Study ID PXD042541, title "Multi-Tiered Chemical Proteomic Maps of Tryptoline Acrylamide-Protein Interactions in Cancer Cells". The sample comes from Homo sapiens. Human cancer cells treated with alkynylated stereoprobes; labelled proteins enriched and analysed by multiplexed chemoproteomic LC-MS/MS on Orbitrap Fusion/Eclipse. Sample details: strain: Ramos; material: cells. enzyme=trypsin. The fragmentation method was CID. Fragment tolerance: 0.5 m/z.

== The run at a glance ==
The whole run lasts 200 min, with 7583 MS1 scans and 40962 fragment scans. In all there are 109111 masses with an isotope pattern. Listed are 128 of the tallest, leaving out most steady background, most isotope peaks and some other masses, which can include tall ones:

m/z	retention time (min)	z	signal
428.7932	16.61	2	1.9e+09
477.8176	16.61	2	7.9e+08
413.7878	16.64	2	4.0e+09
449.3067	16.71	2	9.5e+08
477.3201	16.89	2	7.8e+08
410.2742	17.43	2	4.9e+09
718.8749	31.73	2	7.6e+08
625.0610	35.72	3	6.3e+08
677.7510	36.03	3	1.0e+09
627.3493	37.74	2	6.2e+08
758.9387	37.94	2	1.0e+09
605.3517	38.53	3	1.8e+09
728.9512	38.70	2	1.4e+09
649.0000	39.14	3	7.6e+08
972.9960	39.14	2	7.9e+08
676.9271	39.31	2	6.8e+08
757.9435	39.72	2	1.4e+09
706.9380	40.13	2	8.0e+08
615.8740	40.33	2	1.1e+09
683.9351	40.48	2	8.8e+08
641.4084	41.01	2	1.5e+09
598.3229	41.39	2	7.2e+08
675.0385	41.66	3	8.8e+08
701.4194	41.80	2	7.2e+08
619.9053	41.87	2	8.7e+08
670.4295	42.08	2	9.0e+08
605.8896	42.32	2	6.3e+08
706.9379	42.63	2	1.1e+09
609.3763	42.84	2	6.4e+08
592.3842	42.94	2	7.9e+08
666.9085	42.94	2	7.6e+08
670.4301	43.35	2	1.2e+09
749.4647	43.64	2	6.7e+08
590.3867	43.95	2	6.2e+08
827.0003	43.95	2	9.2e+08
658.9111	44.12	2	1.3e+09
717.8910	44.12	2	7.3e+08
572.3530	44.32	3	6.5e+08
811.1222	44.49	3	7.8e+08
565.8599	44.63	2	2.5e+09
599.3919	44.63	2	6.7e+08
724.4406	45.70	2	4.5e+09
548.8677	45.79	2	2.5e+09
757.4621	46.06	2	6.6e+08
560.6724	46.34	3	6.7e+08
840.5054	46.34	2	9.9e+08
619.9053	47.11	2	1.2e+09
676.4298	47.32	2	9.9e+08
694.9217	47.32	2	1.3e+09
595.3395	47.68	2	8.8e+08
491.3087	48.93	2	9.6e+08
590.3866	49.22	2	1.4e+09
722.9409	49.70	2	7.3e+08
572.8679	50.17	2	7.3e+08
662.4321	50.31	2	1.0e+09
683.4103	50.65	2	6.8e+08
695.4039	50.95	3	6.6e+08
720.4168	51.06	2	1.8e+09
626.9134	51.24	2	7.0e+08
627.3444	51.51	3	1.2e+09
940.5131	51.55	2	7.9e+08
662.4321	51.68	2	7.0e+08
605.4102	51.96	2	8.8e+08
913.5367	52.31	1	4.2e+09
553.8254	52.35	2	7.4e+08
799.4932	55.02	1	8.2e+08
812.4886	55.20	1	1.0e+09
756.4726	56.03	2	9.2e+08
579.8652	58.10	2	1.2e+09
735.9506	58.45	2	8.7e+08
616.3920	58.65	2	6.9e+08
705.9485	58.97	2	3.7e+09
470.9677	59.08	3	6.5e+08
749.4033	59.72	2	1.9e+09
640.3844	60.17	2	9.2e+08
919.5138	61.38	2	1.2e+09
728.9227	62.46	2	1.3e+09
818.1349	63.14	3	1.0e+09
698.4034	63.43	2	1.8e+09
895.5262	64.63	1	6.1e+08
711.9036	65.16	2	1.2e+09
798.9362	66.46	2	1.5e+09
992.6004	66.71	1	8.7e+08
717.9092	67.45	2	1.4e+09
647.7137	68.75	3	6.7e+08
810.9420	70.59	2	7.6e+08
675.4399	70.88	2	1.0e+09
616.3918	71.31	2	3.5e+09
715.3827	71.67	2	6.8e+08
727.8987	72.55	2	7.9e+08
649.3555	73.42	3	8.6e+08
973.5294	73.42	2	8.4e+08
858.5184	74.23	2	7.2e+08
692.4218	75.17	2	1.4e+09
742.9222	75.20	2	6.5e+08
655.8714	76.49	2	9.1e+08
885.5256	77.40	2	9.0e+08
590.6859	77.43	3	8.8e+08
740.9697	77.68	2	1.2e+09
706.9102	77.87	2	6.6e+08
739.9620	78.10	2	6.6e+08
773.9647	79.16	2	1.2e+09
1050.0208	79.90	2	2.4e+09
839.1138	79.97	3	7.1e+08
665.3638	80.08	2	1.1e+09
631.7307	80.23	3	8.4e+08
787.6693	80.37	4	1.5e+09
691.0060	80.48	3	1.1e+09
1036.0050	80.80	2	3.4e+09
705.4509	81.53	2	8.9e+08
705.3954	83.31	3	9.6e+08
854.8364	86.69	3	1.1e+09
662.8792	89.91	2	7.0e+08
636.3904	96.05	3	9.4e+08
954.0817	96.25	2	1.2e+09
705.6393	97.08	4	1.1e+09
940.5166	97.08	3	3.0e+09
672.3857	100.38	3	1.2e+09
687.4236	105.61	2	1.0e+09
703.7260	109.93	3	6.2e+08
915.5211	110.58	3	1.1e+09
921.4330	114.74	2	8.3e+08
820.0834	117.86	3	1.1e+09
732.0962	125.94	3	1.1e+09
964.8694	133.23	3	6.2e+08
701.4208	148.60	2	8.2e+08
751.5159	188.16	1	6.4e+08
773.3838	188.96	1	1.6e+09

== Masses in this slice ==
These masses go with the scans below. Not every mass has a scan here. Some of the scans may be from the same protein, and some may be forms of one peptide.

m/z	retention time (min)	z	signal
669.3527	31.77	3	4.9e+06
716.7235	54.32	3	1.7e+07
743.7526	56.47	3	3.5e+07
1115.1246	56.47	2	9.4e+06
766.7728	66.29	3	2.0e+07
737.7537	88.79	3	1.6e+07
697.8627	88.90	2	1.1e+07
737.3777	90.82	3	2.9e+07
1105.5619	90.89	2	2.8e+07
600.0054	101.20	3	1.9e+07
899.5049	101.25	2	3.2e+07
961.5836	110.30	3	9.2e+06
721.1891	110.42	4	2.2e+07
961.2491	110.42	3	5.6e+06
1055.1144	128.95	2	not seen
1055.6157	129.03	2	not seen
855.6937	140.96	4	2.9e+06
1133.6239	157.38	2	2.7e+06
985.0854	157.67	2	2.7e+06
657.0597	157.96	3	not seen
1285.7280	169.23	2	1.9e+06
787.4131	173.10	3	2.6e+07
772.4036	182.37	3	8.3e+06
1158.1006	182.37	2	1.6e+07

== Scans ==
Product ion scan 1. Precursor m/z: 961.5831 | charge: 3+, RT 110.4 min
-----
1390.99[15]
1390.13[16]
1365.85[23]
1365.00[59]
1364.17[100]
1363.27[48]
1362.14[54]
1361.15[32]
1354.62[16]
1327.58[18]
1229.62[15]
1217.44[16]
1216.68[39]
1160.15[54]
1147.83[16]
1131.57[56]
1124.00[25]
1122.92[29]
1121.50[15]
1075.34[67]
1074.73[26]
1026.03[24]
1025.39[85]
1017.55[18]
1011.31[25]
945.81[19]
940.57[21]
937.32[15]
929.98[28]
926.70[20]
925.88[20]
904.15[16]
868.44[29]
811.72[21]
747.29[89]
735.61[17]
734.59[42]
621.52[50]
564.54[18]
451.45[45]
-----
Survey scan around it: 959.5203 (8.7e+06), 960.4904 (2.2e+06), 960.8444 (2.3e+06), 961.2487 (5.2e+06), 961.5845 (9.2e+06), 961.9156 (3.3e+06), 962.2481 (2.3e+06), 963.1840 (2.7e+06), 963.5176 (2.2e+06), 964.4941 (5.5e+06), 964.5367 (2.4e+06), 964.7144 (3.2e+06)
Peak labels:
747.29 b7++
1025.39 b12++
1131.57 b14++
1160.15 b15++
621.52 y3
451.45 y1
734.59 y4
1216.68 b16++
868.44 b9++
1074.73 b13++
811.72 b8++
945.81 b5
564.54 y2
735.61 y4 isotope
1390.13 y10
1147.83 y8
1390.99 y10 isotope
Sequences that fit:
* [+304.2071]-LLREEK[+304.2071]DELGEQVLGLK[+304.2071] selected as M+1 (0.98)
From: E3 ubiquitin-protein ligase BRE1B (RNF40, O75150)

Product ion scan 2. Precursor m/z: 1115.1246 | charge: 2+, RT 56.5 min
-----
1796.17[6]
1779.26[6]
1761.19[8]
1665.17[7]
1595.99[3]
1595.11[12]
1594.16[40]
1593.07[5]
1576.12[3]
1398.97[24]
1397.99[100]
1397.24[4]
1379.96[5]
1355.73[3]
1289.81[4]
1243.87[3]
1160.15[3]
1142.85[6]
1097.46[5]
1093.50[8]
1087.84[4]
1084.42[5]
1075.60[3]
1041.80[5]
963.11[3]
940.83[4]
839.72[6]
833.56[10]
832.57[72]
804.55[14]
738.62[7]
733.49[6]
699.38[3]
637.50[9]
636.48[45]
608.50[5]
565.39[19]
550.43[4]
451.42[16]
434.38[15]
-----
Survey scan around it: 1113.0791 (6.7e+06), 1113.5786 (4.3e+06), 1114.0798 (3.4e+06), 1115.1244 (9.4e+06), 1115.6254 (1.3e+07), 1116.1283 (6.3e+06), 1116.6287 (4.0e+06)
Peak labels:
1397.99 y11
832.57 b5
636.48 b3
1594.16 y13
1398.97 y11 isotope
565.39 b2
451.42 y1
434.38 b1
804.55 a5
1595.11 y13 isotope
833.56 b5 isotope
1761.19 b15-H2O
738.62 y4
1665.17 y14
733.49 b4
1796.17 y15
839.72 y5
1142.85 y8
1593.07 b13
608.50 a3
1379.96 y11-H2O
1041.80 y7
940.83 y6
1087.84 b8
550.43 y2
1289.81 b10
1576.12 y13-H2O
1243.87 y9
Sequences that fit:
* [+304.2071]-EMAPVPGTTTTTTSVK[+304.2071] (0.99)
From: E3 ubiquitin-protein ligase BRE1B (RNF40, O75150)

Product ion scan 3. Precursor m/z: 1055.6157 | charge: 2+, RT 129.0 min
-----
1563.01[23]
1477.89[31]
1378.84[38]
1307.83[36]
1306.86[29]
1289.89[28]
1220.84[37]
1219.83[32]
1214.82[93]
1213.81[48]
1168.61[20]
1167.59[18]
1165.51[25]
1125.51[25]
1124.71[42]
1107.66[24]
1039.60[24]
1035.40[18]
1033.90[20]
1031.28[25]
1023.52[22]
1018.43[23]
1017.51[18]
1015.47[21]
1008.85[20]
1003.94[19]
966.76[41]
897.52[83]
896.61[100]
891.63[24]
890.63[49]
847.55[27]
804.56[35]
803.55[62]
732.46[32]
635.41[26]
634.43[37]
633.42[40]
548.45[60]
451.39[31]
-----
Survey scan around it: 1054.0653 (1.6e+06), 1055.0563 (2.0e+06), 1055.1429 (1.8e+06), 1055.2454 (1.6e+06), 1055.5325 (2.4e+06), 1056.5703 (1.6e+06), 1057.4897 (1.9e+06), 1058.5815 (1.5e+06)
Peak labels:
896.61 b5
803.55 y5
548.45 y2
890.63 y6
1213.81 y9
804.56 y5 isotope
1219.83 b8
451.39 y1
1306.86 b9
891.63 y6 isotope
Sequences that fit:
* [+304.2071]-TLDFDPLLSPASPK[+304.2071] selected as M+1 (0.99)
From: Akirin-2 (AKIRIN2, Q53H80)

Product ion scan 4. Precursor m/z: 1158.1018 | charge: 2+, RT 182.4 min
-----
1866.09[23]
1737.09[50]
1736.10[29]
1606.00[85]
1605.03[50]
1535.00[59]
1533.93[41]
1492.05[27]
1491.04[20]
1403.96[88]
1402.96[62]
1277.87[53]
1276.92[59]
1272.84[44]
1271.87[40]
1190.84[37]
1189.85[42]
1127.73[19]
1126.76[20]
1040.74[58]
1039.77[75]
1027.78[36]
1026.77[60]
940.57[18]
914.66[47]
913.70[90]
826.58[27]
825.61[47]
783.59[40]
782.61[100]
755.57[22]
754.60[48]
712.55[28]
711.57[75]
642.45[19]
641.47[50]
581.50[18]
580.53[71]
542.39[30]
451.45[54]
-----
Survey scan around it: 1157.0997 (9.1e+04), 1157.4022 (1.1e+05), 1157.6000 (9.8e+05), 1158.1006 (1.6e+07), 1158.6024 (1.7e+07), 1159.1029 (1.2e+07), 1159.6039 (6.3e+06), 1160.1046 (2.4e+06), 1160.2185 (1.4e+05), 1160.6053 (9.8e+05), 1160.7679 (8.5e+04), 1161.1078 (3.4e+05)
Peak labels:
782.61 y4
913.70 y5
711.57 y3
1039.77 b10
580.53 y2
1402.96 b13
1026.77 y6
1276.92 y8
1040.74 b10 isotope
451.45 y1
1277.87 y8 isotope
641.47 b6
1605.03 b15
754.60 b7
825.61 b8
914.66 y5 isotope
1189.85 y7
1533.93 b14
783.59 y4 isotope
1190.84 y7 isotope
1027.78 y6 isotope
542.39 b5
1736.10 b16
712.55 y3 isotope
826.58 b8 isotope
755.57 b7 isotope
1126.76 b11
1491.04 y10
642.45 b6 isotope
581.50 y2 isotope
940.57 b9
Sequences that fit:
* [+42.0106]-ADLEAVLADVSYLMAMEK[+304.2071] (0.99)
From: Beta-adrenergic receptor kinase 1 (GRK2, P25098) (or a close relative)

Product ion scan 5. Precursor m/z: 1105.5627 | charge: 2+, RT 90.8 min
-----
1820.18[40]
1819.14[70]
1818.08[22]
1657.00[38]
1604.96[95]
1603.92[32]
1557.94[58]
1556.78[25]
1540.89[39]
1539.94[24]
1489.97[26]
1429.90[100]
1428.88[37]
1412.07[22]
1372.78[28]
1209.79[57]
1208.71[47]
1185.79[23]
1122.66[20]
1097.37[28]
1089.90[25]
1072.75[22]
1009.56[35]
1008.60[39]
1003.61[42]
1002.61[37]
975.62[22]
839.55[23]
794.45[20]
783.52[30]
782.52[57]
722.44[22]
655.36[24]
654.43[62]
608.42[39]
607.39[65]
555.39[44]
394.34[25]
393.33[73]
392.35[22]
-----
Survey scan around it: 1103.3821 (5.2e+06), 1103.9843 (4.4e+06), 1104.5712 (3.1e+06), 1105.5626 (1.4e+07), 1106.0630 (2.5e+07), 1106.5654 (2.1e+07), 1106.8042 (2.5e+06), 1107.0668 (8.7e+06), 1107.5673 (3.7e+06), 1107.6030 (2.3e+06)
Peak labels:
393.33 y3
1819.14 y16
607.39 y5
654.43 b3
782.52 b4
1208.71 y11
555.39 b2
1820.18 y16 isotope
1008.60 y9
1428.88 y13
1002.61 b6
1603.92 b12
783.52 b4 isotope
1556.78 y14
394.34 y3 isotope
655.36 b3 isotope
1185.79 b8-NH3
839.55 b5
1818.08 b14
392.35 b1
1072.75 b7-NH3
722.44 y6
Sequences that fit:
* [+304.2071]-SYVQGYSLSQADVDAFR (0.99)
From: Isoform 3 of Cysteine--tRNA ligase, cytoplasmic (CARS1, P49589-3)

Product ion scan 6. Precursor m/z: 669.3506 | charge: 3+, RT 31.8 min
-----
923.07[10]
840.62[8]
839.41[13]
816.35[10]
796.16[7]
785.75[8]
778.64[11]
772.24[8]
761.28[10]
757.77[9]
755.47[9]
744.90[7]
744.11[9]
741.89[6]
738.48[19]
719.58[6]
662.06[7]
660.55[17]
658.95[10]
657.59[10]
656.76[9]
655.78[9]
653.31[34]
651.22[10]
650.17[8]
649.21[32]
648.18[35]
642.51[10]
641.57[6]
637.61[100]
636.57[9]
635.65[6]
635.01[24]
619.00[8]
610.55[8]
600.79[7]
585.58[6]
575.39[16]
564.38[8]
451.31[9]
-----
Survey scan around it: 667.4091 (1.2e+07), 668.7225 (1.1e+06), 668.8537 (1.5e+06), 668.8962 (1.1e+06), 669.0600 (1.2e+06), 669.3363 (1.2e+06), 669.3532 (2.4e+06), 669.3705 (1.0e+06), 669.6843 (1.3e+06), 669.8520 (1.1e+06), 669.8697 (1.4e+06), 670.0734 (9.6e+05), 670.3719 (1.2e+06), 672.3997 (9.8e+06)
Peak labels:
635.01 b10++
738.48 y8
575.39 b9-H2O++
839.41 y9 or b15++
772.24 y16++
Sequences that fit:
* [+304.2071]-SAPSQASSFTPPASGGPR (0.60)
From: Protein transport protein Sec24C (SEC24C, P53992), if the peptide is right

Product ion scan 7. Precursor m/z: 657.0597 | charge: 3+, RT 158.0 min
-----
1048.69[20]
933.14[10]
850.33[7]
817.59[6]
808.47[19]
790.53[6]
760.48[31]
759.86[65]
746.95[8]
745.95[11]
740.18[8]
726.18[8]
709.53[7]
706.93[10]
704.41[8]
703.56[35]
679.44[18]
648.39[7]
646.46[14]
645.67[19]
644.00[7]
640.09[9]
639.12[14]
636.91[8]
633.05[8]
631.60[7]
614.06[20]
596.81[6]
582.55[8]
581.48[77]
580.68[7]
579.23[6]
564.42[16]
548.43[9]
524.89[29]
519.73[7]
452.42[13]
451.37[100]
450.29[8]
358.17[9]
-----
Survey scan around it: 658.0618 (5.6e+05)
Peak labels:
451.37 y1
581.48 b8++
759.86 b11++
703.56 b10++
524.89 b7++
1048.69 b7
808.47 y4
679.44 y3
564.42 y2
452.42 y1 isotope
636.91 b9-H2O++
790.53 y4-H2O
Sequences that fit:
* [+304.2071]-ILTMDGLIEDIK[+304.2071] (0.90)
From: Small ribosomal subunit protein bS21m (MRPS21, P82921)

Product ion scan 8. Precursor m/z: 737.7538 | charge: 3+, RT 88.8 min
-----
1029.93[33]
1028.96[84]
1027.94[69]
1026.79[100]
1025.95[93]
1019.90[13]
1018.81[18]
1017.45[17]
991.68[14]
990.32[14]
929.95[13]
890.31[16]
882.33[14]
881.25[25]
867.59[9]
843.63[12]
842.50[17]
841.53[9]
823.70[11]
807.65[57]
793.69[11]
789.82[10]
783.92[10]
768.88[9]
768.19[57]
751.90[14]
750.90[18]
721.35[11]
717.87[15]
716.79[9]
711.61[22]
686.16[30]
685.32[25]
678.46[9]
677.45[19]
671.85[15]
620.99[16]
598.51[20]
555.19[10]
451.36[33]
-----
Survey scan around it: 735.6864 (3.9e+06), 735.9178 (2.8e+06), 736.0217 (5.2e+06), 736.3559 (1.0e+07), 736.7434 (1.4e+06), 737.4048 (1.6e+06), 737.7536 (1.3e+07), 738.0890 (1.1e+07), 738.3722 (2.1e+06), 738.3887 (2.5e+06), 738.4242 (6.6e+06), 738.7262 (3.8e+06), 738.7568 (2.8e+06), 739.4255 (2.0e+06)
Peak labels:
768.19 y7++
807.65 b8++
451.36 y1
881.25 b9++ or y9-H2O++
711.61 y3
598.51 y2
677.45 b3
750.90 b7++
842.50 y4
620.99 b5++
890.31 y9++
678.46 b3 isotope
Sequences that fit:
* [+304.2071]-QEDK[+304.2071]MEMLFK[+304.2071] (0.99)
From: Protein transport protein Sec24C (SEC24C, P53992)

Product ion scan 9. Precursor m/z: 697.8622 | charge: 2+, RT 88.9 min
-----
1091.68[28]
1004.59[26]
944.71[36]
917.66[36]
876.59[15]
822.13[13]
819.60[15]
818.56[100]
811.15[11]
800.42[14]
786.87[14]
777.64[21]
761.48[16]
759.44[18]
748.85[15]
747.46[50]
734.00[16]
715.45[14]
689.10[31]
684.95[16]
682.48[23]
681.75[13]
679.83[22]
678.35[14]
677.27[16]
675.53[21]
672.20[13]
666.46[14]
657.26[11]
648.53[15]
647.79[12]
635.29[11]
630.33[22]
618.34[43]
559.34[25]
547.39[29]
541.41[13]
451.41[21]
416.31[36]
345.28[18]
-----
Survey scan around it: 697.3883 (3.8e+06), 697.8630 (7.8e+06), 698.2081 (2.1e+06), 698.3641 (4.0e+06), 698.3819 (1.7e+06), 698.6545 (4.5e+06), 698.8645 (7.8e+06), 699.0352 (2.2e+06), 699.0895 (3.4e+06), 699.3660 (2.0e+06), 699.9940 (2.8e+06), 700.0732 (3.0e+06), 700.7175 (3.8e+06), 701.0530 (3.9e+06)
Peak labels: none made
Sequences that fit: unassigned

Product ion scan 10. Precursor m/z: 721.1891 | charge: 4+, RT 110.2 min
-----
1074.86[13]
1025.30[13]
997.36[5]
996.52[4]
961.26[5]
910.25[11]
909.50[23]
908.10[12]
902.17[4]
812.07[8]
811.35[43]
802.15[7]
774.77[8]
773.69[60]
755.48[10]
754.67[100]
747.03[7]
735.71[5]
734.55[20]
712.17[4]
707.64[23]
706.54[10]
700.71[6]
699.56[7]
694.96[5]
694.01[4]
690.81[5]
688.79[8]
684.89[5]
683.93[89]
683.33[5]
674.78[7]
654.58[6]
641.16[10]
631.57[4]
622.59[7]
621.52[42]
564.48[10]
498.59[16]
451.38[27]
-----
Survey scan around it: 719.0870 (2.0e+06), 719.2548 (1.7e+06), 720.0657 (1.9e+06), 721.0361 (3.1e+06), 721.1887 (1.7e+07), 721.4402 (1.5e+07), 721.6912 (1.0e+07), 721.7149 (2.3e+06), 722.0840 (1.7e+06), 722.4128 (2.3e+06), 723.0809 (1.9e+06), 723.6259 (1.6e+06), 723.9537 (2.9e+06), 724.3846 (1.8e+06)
Peak labels:
754.67 b14+++
683.93 b12+++
773.69 b15+++
811.35 b16+++ or b8++
621.52 y3
451.38 y1
734.55 y4
1074.86 b13++
1025.30 b12++
641.16 b11+++ or y12-NH3+++
564.48 y2
747.03 b7++
622.59 y3 isotope
961.26 b11++
735.71 y4 isotope
Sequences that fit:
* [+304.2071]-LLREEK[+304.2071]DELGEQVLGLK[+304.2071] (0.99)
From: E3 ubiquitin-protein ligase BRE1B (RNF40, O75150)

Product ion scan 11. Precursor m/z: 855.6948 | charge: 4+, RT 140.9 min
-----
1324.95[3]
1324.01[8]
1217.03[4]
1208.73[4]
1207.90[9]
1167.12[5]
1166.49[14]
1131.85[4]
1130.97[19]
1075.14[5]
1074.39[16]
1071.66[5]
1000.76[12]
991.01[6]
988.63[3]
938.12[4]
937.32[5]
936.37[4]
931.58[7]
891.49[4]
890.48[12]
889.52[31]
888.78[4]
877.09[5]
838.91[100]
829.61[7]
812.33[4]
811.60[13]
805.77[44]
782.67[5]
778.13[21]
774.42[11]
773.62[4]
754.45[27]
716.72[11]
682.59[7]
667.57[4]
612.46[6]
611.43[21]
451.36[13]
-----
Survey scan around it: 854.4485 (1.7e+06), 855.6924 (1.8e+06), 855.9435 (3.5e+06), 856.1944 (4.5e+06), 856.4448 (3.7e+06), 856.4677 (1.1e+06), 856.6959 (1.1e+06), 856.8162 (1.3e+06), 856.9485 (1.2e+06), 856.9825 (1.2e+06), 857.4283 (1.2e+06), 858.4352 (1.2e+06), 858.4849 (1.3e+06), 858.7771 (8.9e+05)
Peak labels:
889.52 y4
611.43 y2
1130.97 b17++
1074.39 b16++
1166.49 b18++
451.36 y1
1000.76 b15++
890.48 y4 isotope
774.42 y3
1207.90 b19-H2O++
1324.01 b21++
682.59 b9++
612.46 y2 isotope
1071.66 y6-H2O
782.67 b11++
936.37 b14++
988.63 y5
Sequences that fit:
* [+304.2071]-VDAYDRPELSLGSYEFLATVDYC[+57.0215]K[+304.2071] (0.99)
From: Protein transport protein Sec24C (SEC24C, P53992)

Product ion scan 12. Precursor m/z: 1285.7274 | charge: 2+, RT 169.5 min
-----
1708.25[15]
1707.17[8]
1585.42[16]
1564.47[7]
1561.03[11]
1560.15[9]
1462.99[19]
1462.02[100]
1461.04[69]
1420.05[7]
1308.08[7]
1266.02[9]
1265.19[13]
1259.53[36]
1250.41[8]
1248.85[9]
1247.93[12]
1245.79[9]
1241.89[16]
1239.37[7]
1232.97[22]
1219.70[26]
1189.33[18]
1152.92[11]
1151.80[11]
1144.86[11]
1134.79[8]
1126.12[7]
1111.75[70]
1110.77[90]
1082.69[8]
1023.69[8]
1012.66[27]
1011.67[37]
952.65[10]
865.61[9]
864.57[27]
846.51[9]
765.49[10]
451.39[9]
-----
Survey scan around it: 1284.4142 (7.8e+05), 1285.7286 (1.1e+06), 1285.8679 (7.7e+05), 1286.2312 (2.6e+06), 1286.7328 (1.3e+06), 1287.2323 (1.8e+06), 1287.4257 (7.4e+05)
Peak labels:
1110.77 b7
1111.75 b7 isotope
1461.04 y11
1011.67 b6
1012.66 b6 isotope
864.57 b5
1247.93 y9-NH3
1151.80 y8
1561.03 y12 isotope
952.65 y6
765.49 b4
865.61 b5 isotope
1560.15 y12
1248.85 y9-NH3 isotope
451.39 y1
846.51 b5-H2O
1023.69 y7
1707.17 y13
1134.79 y8-NH3
1082.69 a7
1420.05 b10
Sequences that fit:
* [+304.2071]-ETETVFVPVIQAGMEALK[+304.2071] (0.99)
From: Protein transport protein Sec24C (SEC24C, P53992)

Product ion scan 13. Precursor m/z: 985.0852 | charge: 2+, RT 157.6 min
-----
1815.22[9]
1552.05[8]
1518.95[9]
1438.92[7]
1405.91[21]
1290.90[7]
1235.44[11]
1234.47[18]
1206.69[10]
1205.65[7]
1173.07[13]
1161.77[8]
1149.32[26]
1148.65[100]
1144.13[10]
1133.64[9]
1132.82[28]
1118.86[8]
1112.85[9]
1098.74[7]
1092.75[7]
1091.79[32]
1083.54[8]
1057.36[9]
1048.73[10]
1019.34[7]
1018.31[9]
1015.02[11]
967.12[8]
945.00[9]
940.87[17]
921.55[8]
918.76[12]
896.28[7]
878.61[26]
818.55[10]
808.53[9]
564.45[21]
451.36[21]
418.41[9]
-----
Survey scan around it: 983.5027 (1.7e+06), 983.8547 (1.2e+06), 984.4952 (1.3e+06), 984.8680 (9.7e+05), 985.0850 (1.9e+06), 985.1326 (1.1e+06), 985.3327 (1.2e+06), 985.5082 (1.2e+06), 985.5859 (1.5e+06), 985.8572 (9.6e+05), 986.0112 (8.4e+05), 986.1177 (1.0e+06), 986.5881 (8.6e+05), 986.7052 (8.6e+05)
The same neutral mass as scan 7, in a different charge state and at about the same time. The peaks in common include that scan's b7, y1, y2 and y4.
Peak labels:
1091.79 y7
878.61 b5
451.36 y1
564.45 y2
1405.91 b10
1206.69 y8
1048.73 b7
808.53 y4
418.41 b1
1518.95 b11
1161.77 b8
1552.05 y11
921.55 y5
1438.92 y10
1290.90 b9
1092.75 y7 isotope
Sequences that fit:
* [+304.2071]-ILTMDGLIEDIK[+304.2071] (0.99)
From: Small ribosomal subunit protein bS21m (MRPS21, P82921)

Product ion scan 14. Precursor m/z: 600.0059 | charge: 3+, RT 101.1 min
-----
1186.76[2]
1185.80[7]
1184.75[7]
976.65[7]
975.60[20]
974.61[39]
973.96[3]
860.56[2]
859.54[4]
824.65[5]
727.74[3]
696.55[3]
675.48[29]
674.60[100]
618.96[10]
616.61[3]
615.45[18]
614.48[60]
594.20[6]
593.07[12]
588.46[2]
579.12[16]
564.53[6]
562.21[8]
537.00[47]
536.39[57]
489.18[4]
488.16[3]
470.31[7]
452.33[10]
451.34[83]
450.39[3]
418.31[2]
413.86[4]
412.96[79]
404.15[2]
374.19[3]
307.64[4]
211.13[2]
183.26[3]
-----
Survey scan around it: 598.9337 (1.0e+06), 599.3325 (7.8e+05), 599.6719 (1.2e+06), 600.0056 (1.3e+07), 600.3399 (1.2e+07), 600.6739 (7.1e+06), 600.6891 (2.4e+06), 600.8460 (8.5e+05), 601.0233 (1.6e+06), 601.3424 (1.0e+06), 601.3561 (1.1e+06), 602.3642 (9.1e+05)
Peak labels:
674.60 b8++
451.34 y1
412.96 y4++
614.48 y2
536.39 b6++
974.61 b5
975.60 b5 isotope
615.45 y2 isotope
593.07 b7++
452.33 y1 isotope
470.31 y5++
1184.75 b7
824.65 y4
859.54 b4
696.55 b3
860.56 b4 isotope
418.31 b1
Sequences that fit:
* [+304.2071]-IYDYDPLYK[+304.2071] (0.99)
From: DNA dC->dU-editing enzyme APOBEC-3B (APOBEC3B, Q9UH17) (or a close relative)

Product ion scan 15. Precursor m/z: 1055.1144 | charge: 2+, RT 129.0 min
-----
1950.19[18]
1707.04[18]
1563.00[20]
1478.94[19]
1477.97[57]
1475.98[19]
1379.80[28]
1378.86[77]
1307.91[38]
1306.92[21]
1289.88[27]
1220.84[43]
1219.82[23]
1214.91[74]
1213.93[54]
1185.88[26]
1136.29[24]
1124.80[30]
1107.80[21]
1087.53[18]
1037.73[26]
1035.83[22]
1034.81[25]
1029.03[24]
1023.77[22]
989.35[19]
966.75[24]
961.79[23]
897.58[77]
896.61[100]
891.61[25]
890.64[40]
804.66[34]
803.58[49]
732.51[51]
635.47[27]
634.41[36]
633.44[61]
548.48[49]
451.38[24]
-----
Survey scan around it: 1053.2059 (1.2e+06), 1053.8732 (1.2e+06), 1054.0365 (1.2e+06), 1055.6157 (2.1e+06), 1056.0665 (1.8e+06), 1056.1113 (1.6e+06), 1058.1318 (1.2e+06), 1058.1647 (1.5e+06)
Peak labels:
896.61 b5
1213.93 y9
548.48 y2
803.58 y5
890.64 y6
635.47 y3
891.61 y6 isotope
451.38 y1
1219.82 b8
1306.92 b9
1475.98 y11
Sequences that fit:
* [+304.2071]-TLDFDPLLSPASPK[+304.2071] (0.99)
From: Akirin-2 (AKIRIN2, Q53H80)

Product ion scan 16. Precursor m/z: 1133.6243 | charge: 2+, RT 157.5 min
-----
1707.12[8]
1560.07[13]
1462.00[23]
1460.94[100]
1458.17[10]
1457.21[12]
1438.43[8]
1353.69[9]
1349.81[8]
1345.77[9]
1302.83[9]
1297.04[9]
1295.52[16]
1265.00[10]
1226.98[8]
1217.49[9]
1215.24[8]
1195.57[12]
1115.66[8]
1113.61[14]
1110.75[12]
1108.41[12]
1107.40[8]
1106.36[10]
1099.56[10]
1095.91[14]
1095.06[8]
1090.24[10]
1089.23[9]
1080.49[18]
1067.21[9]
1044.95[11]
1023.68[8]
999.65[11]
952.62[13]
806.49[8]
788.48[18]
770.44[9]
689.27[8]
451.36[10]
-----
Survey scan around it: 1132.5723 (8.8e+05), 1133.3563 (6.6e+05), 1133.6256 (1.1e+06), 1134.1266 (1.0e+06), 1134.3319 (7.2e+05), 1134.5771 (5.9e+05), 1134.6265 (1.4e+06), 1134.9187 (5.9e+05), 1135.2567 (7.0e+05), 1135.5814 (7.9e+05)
Compared with scan 12, the neutral mass is about 304.21 Da lighter. Shared peaks include scan 12's y1, y6, y7, y11, y12 and y13. Moved by the same mass: scan 12's b7 to 806.49, b10 to 1115.66.
Peak labels:
1460.94 y11
1462.00 y11 isotope
788.48 b7-H2O
1560.07 y12
952.62 y6
451.36 y1
1345.77 y10-H2O
1353.69 b13-H2O
806.49 b7
1707.12 y13
1023.68 y7
689.27 b6-H2O
1115.66 b10
Sequences that fit:
* ETETVFVPVIQAGMEALK[+304.2071] (0.90)
From: Protein transport protein Sec24C (SEC24C, P53992)

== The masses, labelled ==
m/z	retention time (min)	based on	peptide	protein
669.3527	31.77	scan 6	[+304.2071]-SAPSQASSFTPPASGGPR (uncertain)	SEC24C, if the peptide is right
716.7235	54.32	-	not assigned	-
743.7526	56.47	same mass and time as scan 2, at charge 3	[+304.2071]-EMAPVPGTTTTTTSVK[+304.2071]	RNF40
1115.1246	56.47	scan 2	[+304.2071]-EMAPVPGTTTTTTSVK[+304.2071]	RNF40
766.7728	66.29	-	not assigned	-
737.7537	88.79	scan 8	[+304.2071]-QEDK[+304.2071]MEMLFK[+304.2071]	SEC24C
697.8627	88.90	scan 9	not assigned	-
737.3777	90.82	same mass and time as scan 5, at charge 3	[+304.2071]-SYVQGYSLSQADVDAFR	CARS1
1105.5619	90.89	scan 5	[+304.2071]-SYVQGYSLSQADVDAFR	CARS1
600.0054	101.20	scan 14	[+304.2071]-IYDYDPLYK[+304.2071]	APOBEC3B (or a close relative)
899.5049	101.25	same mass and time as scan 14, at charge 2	[+304.2071]-IYDYDPLYK[+304.2071]	APOBEC3B (or a close relative)
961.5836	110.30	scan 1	[+304.2071]-LLREEK[+304.2071]DELGEQVLGLK[+304.2071] selected as M+1	RNF40
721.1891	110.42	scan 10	[+304.2071]-LLREEK[+304.2071]DELGEQVLGLK[+304.2071]	RNF40
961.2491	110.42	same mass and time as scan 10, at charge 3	[+304.2071]-LLREEK[+304.2071]DELGEQVLGLK[+304.2071]	RNF40
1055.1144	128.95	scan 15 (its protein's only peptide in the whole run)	[+304.2071]-TLDFDPLLSPASPK[+304.2071]	AKIRIN2 (rests on one peptide)
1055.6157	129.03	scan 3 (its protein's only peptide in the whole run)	[+304.2071]-TLDFDPLLSPASPK[+304.2071] selected as M+1	AKIRIN2 (rests on one peptide)
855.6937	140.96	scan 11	[+304.2071]-VDAYDRPELSLGSYEFLATVDYC[+57.0215]K[+304.2071]	SEC24C
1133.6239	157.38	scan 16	ETETVFVPVIQAGMEALK[+304.2071]	SEC24C
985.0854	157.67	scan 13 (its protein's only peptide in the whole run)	[+304.2071]-ILTMDGLIEDIK[+304.2071]	MRPS21 (rests on one peptide)
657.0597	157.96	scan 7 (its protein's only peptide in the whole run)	[+304.2071]-ILTMDGLIEDIK[+304.2071]	MRPS21 (rests on one peptide)
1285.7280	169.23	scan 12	[+304.2071]-ETETVFVPVIQAGMEALK[+304.2071]	SEC24C
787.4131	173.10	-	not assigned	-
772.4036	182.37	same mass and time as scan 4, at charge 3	[+42.0106]-ADLEAVLADVSYLMAMEK[+304.2071]	GRK2 (or a close relative)
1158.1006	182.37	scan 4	[+42.0106]-ADLEAVLADVSYLMAMEK[+304.2071]	GRK2 (or a close relative)

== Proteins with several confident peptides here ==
- Scans 1, 2 and 10: 2 peptides of E3 ubiquitin-protein ligase BRE1B (RNF40, O75150). These scans cover residues 563-578 and 802-818 of its 1001 residues.
- Scans 8, 11, 12 and 16: 3 peptides of Protein transport protein Sec24C (SEC24C, P53992). These scans cover residues 471-494, 614-631 and 1054-1063 of its 1094 residues. Scan 6 may belong here too.